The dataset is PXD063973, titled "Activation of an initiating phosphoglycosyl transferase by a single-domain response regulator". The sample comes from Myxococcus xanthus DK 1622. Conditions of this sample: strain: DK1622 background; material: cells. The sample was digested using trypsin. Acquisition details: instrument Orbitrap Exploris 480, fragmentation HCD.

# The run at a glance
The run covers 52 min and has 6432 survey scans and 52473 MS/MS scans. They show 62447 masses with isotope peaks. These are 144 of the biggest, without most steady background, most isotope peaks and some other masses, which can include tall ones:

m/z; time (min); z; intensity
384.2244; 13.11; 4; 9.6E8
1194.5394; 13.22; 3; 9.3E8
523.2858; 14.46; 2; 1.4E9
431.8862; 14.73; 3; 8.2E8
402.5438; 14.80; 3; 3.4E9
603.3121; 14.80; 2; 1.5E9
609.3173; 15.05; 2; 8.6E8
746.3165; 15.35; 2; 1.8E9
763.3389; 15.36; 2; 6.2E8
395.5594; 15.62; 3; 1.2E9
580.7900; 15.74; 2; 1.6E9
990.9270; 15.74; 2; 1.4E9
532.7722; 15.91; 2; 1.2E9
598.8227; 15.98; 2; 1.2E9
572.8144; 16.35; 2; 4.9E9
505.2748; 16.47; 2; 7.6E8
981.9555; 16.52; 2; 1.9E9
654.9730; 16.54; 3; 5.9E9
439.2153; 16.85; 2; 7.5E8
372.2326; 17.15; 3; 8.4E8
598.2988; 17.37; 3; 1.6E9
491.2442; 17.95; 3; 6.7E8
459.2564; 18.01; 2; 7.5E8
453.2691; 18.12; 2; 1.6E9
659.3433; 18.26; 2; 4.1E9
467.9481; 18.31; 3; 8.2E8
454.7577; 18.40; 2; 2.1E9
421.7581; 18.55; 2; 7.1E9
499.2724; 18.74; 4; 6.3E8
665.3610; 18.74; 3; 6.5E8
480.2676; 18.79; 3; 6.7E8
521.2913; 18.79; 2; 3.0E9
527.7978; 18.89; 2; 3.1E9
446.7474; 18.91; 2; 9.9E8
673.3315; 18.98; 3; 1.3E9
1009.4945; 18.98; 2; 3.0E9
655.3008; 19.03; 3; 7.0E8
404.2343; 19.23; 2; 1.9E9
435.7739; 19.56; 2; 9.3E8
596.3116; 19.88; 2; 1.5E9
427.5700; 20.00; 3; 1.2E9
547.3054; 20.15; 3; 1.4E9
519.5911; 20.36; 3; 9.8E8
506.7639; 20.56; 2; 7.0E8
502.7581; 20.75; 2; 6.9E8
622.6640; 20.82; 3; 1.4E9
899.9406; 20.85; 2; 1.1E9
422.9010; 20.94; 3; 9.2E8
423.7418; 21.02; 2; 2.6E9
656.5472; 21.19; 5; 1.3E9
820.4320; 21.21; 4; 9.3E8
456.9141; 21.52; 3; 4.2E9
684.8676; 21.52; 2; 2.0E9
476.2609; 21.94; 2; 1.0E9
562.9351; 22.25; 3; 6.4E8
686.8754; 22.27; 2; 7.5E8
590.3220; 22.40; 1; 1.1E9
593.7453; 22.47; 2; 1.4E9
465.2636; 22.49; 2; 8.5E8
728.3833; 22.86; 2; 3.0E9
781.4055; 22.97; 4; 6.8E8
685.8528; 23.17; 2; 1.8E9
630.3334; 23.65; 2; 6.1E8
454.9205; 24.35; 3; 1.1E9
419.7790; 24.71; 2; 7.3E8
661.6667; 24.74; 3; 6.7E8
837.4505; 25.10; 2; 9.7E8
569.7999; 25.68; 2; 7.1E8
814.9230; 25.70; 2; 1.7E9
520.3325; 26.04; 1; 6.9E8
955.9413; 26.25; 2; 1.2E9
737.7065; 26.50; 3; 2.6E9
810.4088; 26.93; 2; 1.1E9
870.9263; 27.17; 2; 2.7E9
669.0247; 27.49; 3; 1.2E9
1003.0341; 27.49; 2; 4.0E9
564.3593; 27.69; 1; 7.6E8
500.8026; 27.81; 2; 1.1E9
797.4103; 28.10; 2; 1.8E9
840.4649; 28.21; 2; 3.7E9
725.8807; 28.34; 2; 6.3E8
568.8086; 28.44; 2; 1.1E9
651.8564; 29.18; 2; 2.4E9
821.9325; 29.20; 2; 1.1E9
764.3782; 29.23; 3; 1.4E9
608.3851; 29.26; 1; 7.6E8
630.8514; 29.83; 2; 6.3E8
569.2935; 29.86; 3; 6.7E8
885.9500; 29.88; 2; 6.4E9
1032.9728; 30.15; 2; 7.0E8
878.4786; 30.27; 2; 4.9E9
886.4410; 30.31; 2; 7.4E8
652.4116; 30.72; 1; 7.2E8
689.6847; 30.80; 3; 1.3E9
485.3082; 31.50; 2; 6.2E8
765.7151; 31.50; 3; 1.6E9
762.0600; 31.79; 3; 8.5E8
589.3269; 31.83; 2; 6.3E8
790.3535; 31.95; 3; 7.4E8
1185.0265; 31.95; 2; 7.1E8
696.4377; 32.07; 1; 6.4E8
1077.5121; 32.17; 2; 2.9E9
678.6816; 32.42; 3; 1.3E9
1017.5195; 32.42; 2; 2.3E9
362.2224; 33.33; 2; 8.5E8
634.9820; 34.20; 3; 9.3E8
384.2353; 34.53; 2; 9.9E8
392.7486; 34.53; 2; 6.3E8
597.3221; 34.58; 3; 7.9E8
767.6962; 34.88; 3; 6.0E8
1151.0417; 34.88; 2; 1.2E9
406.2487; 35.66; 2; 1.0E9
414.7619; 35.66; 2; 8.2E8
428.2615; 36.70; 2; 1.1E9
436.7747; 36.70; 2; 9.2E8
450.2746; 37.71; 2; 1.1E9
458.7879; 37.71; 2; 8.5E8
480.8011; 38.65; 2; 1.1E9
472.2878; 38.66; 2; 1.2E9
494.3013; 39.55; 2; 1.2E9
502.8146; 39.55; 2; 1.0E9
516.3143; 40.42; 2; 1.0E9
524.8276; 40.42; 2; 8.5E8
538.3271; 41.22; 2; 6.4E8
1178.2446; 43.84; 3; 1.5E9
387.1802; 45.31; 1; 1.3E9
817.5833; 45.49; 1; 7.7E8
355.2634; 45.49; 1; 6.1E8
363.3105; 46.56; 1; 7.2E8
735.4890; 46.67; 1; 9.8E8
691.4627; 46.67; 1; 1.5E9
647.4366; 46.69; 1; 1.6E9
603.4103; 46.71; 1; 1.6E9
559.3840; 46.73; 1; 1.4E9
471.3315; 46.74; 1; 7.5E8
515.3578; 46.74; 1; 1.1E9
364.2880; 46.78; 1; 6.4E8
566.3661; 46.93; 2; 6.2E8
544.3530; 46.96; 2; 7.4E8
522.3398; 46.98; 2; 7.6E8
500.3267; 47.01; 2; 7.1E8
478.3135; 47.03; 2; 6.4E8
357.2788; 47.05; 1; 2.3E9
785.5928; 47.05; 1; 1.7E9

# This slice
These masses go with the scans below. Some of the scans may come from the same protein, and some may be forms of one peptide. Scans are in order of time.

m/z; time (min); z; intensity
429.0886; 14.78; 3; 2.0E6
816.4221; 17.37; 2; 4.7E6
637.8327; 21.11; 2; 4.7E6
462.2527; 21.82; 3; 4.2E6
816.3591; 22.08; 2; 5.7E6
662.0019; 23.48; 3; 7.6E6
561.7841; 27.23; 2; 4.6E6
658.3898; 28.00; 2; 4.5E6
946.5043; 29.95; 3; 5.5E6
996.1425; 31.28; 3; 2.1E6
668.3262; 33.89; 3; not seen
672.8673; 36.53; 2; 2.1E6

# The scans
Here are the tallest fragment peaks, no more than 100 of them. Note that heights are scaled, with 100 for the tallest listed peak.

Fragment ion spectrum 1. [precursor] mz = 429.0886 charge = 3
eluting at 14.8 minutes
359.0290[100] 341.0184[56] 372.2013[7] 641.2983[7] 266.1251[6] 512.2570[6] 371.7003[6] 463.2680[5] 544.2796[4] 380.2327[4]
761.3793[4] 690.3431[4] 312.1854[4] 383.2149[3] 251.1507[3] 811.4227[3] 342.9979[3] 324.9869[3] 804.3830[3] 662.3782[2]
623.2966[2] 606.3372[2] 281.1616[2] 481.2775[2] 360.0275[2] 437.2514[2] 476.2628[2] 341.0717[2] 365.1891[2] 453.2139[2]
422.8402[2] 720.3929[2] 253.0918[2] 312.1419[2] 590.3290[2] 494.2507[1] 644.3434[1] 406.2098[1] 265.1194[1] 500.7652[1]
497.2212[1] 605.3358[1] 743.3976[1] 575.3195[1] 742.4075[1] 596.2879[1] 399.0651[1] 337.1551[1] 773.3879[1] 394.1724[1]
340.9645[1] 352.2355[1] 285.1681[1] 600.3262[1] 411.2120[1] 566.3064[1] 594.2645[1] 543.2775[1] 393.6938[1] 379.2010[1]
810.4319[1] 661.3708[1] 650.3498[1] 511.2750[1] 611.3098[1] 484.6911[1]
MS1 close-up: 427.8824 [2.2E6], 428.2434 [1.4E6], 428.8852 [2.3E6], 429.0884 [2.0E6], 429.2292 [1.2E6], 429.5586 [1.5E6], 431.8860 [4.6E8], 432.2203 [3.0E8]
Best hit: unknown

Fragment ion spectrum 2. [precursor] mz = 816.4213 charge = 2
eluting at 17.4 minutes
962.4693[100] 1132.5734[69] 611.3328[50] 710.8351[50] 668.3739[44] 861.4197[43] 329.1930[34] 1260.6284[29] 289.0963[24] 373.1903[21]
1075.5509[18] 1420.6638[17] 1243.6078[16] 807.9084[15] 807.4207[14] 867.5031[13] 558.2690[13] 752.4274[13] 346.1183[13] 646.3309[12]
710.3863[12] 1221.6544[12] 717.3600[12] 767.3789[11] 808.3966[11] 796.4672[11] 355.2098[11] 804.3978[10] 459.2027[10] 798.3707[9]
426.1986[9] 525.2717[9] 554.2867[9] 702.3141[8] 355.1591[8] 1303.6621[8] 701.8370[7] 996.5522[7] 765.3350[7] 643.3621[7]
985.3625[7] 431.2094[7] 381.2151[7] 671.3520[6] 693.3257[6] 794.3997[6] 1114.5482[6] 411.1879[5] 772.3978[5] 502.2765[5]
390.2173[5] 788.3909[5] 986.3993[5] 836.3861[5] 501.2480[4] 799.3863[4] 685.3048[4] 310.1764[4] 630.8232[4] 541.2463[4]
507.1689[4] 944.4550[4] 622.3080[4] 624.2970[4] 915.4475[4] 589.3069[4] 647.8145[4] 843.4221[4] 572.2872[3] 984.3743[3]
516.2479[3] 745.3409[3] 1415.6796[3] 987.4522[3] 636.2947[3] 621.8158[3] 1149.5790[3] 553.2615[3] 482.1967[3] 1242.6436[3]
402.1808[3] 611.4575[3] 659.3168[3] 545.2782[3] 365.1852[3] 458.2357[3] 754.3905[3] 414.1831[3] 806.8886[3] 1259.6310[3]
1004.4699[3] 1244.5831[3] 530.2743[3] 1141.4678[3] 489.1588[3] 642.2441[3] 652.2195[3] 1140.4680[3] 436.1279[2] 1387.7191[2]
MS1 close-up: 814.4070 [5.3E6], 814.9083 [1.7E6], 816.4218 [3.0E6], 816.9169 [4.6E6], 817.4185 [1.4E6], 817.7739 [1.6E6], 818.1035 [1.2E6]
Best hit: AMGIRTVMITGDNPR, about even
From: Potassium-transporting ATPase ATP-binding subunit (kdpB, Q93MV5), if the peptide is right
Peak assignments:
373.1903: b4
807.9084: prec-NH3++
807.4207: prec-H2O++
558.2690: y5
772.3978: y7
501.2480: y4
541.2463: y5-NH3
843.4221: b8-NH3
621.8158: y11-NH3++
1242.6436: y11-NH3
659.3168: y6
754.3905: y7-H2O
1259.6310: y11
Likely also present: VLC[Carbamidomethyl]QGITGSAGSFHAK, 2+, precursor 816.91. Ions: y3 355.2098, y6 646.3309, y10 962.4693, b14 1415.6796, y14 1420.6638

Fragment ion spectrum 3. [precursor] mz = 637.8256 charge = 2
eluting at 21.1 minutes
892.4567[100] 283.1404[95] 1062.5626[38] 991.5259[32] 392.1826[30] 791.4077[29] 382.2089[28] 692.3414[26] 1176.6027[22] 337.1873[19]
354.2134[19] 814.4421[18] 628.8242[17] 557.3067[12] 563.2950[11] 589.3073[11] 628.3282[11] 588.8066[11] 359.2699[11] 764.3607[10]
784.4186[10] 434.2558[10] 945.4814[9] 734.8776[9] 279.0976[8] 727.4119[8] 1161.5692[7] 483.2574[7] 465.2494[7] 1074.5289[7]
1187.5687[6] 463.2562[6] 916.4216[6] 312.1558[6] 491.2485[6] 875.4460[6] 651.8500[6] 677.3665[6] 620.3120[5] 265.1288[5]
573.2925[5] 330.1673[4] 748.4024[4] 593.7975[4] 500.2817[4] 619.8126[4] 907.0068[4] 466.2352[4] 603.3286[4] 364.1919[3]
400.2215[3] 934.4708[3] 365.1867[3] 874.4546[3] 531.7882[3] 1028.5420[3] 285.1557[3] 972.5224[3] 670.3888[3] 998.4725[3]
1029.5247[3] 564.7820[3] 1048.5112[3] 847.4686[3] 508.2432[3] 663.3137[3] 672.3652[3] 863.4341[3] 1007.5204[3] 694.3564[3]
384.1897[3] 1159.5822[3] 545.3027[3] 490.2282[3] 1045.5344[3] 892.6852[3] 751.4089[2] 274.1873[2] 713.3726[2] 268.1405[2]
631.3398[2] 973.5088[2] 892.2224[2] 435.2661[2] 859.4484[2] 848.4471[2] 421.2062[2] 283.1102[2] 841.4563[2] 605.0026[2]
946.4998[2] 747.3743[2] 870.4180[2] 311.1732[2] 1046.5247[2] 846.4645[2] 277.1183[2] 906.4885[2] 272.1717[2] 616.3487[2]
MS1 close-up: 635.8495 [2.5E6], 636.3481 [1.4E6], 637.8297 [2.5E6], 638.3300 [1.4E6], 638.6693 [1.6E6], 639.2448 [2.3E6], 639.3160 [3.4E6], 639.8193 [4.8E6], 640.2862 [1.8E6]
Best hit: unidentified

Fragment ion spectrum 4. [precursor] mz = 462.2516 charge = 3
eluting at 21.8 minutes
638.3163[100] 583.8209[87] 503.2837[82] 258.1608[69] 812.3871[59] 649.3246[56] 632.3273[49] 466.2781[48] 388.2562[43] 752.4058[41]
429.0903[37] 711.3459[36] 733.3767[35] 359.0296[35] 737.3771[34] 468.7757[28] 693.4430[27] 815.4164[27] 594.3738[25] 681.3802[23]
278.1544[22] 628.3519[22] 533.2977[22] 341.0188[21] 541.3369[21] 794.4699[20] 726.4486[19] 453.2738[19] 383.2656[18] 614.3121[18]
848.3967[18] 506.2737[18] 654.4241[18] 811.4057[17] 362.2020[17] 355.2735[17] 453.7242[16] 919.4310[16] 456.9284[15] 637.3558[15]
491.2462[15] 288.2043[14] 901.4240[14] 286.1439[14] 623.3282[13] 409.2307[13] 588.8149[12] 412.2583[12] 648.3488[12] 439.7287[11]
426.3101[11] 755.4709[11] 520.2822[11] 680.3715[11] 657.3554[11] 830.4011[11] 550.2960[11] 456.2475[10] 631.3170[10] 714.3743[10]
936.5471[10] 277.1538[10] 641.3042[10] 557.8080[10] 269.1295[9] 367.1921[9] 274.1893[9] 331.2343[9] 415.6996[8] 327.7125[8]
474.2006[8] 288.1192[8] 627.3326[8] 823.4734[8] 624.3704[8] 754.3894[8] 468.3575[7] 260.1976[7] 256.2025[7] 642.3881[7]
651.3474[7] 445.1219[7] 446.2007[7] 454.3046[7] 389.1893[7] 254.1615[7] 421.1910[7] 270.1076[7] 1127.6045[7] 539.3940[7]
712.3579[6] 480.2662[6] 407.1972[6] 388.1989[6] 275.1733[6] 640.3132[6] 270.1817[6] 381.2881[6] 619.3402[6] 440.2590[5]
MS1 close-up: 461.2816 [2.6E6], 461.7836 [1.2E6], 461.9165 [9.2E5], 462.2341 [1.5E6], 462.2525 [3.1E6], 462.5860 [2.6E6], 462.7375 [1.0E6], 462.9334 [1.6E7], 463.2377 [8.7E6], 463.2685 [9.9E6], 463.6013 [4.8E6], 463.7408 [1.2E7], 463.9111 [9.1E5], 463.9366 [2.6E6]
Best hit: AFTEGWVKPRPP, almost certain
From: Glutamate synthase, small subunit (MXAN_3918, Q1D5H5)
Peak assignments:
583.8209: y10++
466.2781: y4
468.7757: y8++
693.4430: y6
594.3738: y5
533.2977: y9++
648.3488: y11-H2O++
657.3554: y11++
456.2475: prec-H2O+++
936.5471: y8

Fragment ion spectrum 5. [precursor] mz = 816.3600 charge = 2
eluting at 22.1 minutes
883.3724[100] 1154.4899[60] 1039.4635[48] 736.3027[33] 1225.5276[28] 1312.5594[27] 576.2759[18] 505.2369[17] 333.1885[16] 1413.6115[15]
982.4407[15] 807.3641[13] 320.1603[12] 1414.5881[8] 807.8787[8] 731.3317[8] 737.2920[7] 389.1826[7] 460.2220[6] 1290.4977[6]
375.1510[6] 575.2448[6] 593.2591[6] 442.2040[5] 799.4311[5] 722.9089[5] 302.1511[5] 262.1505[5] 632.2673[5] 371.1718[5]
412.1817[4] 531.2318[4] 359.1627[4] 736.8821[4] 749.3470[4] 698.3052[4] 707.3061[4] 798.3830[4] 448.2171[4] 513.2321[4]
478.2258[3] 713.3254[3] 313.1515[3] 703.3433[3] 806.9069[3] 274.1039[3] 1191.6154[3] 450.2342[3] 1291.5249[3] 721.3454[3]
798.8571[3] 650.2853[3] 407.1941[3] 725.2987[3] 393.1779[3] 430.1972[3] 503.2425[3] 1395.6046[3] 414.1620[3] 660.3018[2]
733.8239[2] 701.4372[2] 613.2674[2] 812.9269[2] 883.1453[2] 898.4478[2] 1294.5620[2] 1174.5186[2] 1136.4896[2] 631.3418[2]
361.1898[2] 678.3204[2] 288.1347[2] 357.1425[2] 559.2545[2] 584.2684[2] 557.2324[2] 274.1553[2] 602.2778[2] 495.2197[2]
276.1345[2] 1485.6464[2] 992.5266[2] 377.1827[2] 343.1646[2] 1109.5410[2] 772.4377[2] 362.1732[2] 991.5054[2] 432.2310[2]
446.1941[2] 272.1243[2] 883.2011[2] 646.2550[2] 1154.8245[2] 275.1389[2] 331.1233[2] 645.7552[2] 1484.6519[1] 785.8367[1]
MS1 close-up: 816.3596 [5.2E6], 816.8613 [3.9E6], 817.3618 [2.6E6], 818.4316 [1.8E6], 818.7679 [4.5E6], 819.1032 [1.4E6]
Best hit: FATSADGVFC[Carbamidomethyl]AGDASR, almost certain
From: Glutamate synthase, small subunit (MXAN_3918, Q1D5H5)
Peak assignments:
883.3724: y8
1154.4899: y11
1039.4635: y10
736.3027: y7
1225.5276: y12
1312.5594: y13
576.2759: y6
505.2369: y5
333.1885: y3
1413.6115: y14
982.4407: y9
320.1603: b3
731.3317: b8-H2O
389.1826: b4-H2O
460.2220: b5-H2O
375.1510: int TSAD
575.2448: b6-H2O
593.2591: b6
302.1511: b3-H2O
262.1505: y2
632.2673: b7-H2O
749.3470: b8
698.3052: y14-H2O++
707.3061: y14++
448.2171: y4
478.2258: b5
274.1039: int SAD
450.2342: a5
650.2853: b7
407.1941: b4
1395.6046: y14-H2O
733.8239: y15-H2O++
613.2674: y12++
1294.5620: y13-H2O
1136.4896: y11-H2O
1485.6464: y15 isotope
272.1243: int DGV
331.1233: int SADG
1484.6519: y15

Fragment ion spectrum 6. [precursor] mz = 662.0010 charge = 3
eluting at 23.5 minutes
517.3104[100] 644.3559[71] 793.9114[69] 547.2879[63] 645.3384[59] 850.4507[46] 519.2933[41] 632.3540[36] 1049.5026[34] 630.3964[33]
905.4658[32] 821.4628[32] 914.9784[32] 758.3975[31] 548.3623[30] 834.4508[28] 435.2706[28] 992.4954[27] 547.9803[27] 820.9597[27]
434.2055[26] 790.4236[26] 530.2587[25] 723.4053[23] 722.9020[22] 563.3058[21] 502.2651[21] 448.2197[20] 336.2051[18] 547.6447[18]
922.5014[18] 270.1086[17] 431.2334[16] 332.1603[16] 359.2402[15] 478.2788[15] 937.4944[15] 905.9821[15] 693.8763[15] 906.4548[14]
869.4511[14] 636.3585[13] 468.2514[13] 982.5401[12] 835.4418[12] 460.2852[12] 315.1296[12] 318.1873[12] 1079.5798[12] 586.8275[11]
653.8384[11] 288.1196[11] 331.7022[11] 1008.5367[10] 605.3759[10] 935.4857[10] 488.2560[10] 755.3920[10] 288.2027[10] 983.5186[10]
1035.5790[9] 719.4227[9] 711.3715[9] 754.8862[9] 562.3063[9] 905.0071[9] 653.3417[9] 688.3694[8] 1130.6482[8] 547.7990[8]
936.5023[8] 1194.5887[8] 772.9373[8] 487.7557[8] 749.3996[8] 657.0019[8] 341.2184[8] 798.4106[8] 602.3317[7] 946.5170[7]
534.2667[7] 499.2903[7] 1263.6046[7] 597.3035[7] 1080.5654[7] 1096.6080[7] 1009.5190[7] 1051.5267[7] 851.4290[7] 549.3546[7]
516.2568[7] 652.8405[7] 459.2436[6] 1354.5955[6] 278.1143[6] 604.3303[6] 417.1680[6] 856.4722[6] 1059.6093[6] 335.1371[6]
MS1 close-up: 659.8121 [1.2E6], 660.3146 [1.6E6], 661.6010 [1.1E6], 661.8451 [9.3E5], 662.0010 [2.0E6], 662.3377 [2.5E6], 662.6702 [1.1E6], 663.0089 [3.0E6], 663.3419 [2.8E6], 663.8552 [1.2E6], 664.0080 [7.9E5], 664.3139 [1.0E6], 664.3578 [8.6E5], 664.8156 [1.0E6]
Best hit: HVVVLGGGDTGSDC[Carbamidomethyl]LGTALR, almost certain
From: Glutamate synthase, small subunit (MXAN_3918, Q1D5H5)
Peak assignments:
517.3104: y5
1049.5026: y10
630.3964: y6
905.4658: y8
914.9784: y19-H2O++
548.3623: b5
834.4508: b9
435.2706: b4
992.4954: y9
790.4236: y7
336.2051: b3
359.2402: y3
468.2514: b10++
460.2852: y4
318.1873: b3-H2O
331.7022: b7++
605.3759: b6
935.4857: b10
288.2027: y2
719.4227: b8
1194.5887: b13
487.7557: b11-H2O++
499.2903: y5-H2O
516.2568: y10-H2O++
459.2436: b10-H2O++
1354.5955: b14

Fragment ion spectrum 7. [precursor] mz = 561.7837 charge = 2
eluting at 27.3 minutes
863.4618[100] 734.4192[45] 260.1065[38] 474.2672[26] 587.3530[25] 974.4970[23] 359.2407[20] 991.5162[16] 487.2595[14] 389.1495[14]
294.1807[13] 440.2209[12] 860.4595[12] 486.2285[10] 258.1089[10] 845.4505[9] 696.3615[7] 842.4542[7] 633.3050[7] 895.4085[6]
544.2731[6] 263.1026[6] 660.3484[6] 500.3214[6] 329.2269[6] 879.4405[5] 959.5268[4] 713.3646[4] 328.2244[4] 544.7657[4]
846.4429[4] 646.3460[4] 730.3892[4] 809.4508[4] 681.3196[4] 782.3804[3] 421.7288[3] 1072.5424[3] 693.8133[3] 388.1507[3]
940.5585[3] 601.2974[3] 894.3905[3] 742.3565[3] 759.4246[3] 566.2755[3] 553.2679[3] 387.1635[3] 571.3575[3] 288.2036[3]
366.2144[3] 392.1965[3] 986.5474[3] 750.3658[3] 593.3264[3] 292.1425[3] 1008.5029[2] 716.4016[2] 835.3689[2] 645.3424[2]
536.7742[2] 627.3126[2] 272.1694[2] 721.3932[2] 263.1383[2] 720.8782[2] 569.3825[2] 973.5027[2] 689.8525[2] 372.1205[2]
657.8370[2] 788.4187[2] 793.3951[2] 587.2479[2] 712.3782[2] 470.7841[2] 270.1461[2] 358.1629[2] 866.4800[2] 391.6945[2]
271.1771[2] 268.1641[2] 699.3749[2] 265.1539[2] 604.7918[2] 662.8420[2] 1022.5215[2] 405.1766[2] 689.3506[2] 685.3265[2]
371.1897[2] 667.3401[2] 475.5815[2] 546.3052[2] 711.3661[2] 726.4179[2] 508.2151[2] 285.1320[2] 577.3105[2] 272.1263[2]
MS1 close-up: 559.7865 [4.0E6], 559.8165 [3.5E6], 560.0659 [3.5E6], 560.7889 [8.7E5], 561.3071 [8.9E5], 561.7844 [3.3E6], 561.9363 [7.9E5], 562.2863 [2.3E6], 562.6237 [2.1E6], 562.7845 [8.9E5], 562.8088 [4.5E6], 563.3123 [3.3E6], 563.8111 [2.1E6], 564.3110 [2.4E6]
Best hit: MQEFIDALR, almost certain
From: Carboxylate--amine ligase (MXAN_2939, Q1D874)
Peak assignments:
863.4618: y7
734.4192: y6
260.1065: b2
474.2672: y4
587.3530: y5
974.4970: y8-NH3
359.2407: y3
991.5162: y8
487.2595: y8-H2O++
389.1495: b3
294.1807: y5++
258.1089: int QE
845.4505: y7-H2O
846.4429: y7-NH3
553.2679: prec-NH3++
288.2036: y2
716.4016: y6-H2O
835.3689: b7
973.5027: y8-H2O
372.1205: b3-NH3
271.1771: y2-NH3
405.1766: int QEF

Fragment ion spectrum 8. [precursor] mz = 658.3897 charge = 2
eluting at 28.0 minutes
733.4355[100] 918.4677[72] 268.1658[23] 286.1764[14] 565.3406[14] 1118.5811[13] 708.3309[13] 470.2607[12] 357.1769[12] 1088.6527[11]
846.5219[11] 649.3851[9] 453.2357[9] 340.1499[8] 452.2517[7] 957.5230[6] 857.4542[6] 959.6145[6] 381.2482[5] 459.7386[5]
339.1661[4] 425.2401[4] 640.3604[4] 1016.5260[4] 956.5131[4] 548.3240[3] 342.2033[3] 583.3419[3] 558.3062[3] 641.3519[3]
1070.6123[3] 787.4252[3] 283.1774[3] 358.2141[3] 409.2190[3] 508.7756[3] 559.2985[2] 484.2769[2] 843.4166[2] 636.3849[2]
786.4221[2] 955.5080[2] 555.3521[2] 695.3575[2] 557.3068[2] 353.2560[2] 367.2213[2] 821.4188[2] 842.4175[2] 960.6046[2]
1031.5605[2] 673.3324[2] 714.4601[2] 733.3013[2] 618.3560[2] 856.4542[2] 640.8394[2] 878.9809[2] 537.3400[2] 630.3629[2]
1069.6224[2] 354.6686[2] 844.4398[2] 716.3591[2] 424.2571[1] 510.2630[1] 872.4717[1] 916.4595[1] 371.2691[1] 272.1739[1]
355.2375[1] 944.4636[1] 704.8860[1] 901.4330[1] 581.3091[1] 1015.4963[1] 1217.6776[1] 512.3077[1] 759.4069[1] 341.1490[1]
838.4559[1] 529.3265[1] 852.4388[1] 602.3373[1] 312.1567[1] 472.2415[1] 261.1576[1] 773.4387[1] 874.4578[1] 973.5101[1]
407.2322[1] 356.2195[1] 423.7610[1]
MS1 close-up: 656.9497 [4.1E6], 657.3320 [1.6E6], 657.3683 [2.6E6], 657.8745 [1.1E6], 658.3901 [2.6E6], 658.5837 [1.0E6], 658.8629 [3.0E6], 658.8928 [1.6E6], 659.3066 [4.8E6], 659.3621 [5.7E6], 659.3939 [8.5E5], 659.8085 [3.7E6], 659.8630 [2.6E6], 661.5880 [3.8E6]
Best hit: QVELLPAPPPVR, almost certain
From: Glutamate synthase, small subunit (MXAN_3918, Q1D5H5)
Peak assignments:
733.4355: y7
565.3406: y5
470.2607: b4
357.1769: b3
1088.6527: y10
846.5219: y8
649.3851: prec-H2O++
453.2357: b4-NH3
340.1499: b3-NH3
452.2517: b4-H2O
959.6145: y9
339.1661: b3-H2O
548.3240: y5-NH3
342.2033: int VEL
583.3419: b5
636.3849: y6
555.3521: a5
367.2213: y7++
356.2195: int ELL
423.7610: y8++
Likely also present: VVSIPLPSDAYR, 2+, precursor 658.86. Ions: b3 286.1764, y3 409.2190, y6 708.3309, y7 821.4188, y8 918.4677, y10 1118.5811

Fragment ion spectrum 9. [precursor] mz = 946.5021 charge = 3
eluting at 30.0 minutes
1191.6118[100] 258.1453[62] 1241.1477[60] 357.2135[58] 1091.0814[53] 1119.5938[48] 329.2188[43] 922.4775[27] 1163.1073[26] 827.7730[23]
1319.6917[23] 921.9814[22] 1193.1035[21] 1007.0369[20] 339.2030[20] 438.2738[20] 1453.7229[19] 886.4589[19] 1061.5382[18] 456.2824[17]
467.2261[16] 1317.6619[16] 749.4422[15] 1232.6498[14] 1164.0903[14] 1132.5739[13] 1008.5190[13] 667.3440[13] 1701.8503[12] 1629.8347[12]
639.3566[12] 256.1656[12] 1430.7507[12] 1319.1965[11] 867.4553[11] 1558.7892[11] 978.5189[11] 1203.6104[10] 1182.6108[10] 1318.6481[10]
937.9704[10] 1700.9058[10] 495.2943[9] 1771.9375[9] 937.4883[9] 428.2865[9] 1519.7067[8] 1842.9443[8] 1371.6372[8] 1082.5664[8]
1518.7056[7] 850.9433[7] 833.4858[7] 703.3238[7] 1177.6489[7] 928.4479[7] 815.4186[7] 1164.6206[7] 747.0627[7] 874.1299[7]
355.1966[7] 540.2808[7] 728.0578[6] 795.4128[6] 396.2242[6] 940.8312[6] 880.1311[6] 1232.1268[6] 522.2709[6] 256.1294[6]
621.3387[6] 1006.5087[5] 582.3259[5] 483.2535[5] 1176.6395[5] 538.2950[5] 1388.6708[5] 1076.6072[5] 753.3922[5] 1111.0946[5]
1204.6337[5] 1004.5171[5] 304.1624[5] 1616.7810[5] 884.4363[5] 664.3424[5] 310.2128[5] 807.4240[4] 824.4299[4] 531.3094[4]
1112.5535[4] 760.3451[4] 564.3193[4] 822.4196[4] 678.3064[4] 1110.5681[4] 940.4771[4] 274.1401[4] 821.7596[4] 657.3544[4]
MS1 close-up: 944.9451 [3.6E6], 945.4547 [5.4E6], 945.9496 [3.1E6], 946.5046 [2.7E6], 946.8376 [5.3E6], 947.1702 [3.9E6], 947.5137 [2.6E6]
Best hit: TVGVVGSGPAGLAAAAQLNAAGHTVTVYER, almost certain
From: Glutamate synthase, small subunit (MXAN_3918, Q1D5H5)
Peak assignments:
1191.6118: y25++
258.1453: b3
1241.1477: y26++
357.2135: b4
1091.0814: y22++
1119.5938: y23++
329.2188: a4
922.4775: y18++ isotope
1163.1073: y24++
1319.6917: y28++ isotope
921.9814: y18++
1007.0369: y20++
339.2030: b4-H2O
438.2738: b5-H2O
886.4589: y17++
1061.5382: y9
456.2824: b5
467.2261: y3
1317.6619: y12
1232.6498: y26-NH3++
1132.5739: y10
667.3440: y5
1629.8347: y15
639.3566: b8-H2O
256.1656: int VGV
1430.7507: y13
1319.1965: y28++
867.4553: y7
1558.7892: y14
978.5189: y19++
1203.6104: y11
1182.6108: y25-H2O++
495.2943: b6-H2O
1771.9375: y17
428.2865: a5
1842.9443: y18
1082.5664: y22-NH3++
850.9433: y16++
1177.6489: b27-NH3++
815.4186: y15++
940.8312: prec-NH3+++
1232.1268: y26-H2O++
522.2709: y9-H2O++
582.3259: b7-H2O
1004.5171: y8
304.1624: y2
807.4240: b10-H2O
1110.5681: y23-H2O++
657.3544: b8

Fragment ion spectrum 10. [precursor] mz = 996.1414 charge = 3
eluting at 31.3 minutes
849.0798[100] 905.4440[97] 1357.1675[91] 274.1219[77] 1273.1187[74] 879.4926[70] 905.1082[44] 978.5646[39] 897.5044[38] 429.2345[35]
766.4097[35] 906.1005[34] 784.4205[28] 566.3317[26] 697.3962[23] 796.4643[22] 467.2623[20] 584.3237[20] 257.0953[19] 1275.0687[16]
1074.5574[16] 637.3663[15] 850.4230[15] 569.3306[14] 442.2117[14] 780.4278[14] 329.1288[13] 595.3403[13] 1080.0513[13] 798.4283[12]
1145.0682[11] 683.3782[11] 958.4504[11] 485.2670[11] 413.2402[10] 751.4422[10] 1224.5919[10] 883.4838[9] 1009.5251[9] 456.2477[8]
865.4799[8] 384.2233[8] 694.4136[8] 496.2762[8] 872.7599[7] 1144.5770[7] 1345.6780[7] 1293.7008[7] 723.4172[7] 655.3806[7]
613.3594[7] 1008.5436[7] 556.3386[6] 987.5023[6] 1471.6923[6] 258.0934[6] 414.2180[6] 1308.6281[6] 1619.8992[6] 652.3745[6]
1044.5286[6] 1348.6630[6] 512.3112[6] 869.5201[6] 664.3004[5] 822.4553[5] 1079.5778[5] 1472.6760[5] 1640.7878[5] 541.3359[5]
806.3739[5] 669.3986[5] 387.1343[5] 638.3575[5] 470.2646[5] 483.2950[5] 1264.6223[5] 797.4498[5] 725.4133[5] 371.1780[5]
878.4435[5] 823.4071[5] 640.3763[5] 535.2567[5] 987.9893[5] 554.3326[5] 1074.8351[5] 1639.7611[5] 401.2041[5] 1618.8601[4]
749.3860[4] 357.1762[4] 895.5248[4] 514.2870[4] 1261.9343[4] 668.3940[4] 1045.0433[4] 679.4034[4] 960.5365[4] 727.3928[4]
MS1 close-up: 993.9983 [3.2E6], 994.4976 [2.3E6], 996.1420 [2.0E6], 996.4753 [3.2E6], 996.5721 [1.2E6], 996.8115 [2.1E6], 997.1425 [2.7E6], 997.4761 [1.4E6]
Best hit: LC[Carbamidomethyl]PAPC[Carbamidomethyl]EAAC[Carbamidomethyl]VLAIDRDPVTIEQMEK, highly likely
From: Glutamate synthase, small subunit (MXAN_3918, Q1D5H5)
Peak assignments:
905.4440: y24+++ isotope
1357.1675: y24++
274.1219: b2
1273.1187: y22++
905.1082: y24+++
1074.5574: y9
442.2117: b4
329.1288: int C[Carbamidomethyl]PA
1080.0513: y19++
958.4504: y25+++
413.2402: int LAID
1224.5919: y21++
872.7599: y23+++
1144.5770: y20++
1345.6780: y11
414.2180: a4
1308.6281: y23++
1044.5286: y18++
1348.6630: y24-NH3++
664.3004: y5
387.1343: int PC[Carbamidomethyl]E
1264.6223: y22-NH3++
371.1780: b3
878.4435: y7
535.2567: y4

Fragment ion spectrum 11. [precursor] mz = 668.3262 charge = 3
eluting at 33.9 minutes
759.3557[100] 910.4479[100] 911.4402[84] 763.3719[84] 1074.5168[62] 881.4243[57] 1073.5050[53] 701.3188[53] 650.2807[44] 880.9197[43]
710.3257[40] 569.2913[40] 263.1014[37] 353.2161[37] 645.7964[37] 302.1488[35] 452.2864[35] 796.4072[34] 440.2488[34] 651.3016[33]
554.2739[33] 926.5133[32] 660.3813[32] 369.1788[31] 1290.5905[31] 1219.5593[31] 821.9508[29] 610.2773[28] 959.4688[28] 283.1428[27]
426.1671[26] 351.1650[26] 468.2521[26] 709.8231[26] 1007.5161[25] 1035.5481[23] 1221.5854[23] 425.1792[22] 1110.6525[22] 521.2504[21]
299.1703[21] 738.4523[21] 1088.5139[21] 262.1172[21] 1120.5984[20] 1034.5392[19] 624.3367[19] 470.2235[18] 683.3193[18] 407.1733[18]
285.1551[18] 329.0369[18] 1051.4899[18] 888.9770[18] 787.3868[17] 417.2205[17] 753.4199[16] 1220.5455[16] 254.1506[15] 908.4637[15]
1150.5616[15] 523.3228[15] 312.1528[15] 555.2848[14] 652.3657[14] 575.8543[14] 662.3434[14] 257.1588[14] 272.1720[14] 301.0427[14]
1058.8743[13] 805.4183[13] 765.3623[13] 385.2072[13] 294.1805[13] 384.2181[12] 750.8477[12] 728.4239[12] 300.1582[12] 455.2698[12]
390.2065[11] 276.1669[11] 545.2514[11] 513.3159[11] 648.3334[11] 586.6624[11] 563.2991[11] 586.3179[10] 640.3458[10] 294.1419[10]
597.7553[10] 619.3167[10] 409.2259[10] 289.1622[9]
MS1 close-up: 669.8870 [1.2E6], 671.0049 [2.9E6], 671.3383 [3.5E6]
Best hit: ELSGVVQAMEYLEHQNR, almost certain
From: Glutamate synthase, small subunit (MXAN_3918, Q1D5H5)
Peak assignments:
759.3557: y12++
881.4243: y15++ isotope
701.3188: y11-NH3++
880.9197: y15++
710.3257: y11++ isotope
645.7964: y10++
796.4072: y6
554.2739: y4
369.1788: b4-H2O
1290.5905: y10
1219.5593: y9
610.2773: y9++
959.4688: y7
468.2521: b5-H2O
709.8231: y11++
299.1703: int VQA
1088.5139: y8
683.3193: y5
417.2205: y3
312.1528: b3-H2O
750.8477: y12-NH3++
289.1622: y2

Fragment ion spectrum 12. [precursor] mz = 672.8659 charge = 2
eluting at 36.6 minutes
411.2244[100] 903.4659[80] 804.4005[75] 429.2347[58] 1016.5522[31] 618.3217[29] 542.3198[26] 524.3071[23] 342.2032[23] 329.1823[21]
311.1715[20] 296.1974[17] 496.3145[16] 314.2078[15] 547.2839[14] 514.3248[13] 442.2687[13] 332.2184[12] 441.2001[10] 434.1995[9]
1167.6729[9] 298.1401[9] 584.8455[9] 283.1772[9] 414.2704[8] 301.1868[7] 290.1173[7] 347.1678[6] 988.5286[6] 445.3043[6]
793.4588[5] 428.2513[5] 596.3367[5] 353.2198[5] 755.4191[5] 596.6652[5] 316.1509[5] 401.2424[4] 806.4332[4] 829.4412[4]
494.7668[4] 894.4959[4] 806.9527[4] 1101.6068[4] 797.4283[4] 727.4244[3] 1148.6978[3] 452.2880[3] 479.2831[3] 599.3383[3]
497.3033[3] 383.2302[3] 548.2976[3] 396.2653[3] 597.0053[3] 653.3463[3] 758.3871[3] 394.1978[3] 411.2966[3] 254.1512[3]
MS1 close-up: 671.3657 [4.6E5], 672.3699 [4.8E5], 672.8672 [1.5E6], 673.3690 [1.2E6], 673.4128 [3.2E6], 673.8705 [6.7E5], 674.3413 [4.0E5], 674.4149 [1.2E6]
Best hit: GASLIVWALSDGR, almost certain
From: Glutamate synthase, small subunit (MXAN_3918, Q1D5H5)
Peak assignments:
903.4659: y8
804.4005: y7
1016.5522: y9
618.3217: y6
329.1823: b4
311.1715: b4-H2O
296.1974: int SLI-H2O
314.2078: int SLI
547.2839: y5
442.2687: b5
434.1995: y4
298.1401: int LSD-H2O
414.2704: a5
301.1868: a4
347.1678: y3
316.1509: int LSD

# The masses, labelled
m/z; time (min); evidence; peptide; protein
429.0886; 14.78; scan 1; not assigned; -
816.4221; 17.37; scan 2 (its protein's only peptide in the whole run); AMGIRTVMITGDNPR (only a guess); kdpB, if the peptide is right (rests on one peptide)
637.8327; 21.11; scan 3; not assigned; -
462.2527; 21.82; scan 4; AFTEGWVKPRPP; Glutamate synthase, small subunit (Q1D5H5)
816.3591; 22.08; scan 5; FATSADGVFC[Carbamidomethyl]AGDASR; Glutamate synthase, small subunit (Q1D5H5)
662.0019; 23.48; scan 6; HVVVLGGGDTGSDC[Carbamidomethyl]LGTALR; Glutamate synthase, small subunit (Q1D5H5)
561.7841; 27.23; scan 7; MQEFIDALR; Carboxylate--amine ligase (Q1D874)
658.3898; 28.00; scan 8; QVELLPAPPPVR; Glutamate synthase, small subunit (Q1D5H5)
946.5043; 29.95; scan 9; TVGVVGSGPAGLAAAAQLNAAGHTVTVYER; Glutamate synthase, small subunit (Q1D5H5)
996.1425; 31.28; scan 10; LC[Carbamidomethyl]PAPC[Carbamidomethyl]EAAC[Carbamidomethyl]VLAIDRDPVTIEQMEK; Glutamate synthase, small subunit (Q1D5H5)
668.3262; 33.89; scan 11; ELSGVVQAMEYLEHQNR; Glutamate synthase, small subunit (Q1D5H5)
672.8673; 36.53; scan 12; GASLIVWALSDGR; Glutamate synthase, small subunit (Q1D5H5)

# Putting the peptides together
- Scans 4, 5, 6, 8, 9, 10, 11 and 12: 8 peptides of Glutamate synthase, small subunit (MXAN_3918, Q1D5H5). These scans cover residues 96-121, 127-138, 145-174, 250-266, 284-303, 311-322 and 432-460 of its 486 residues.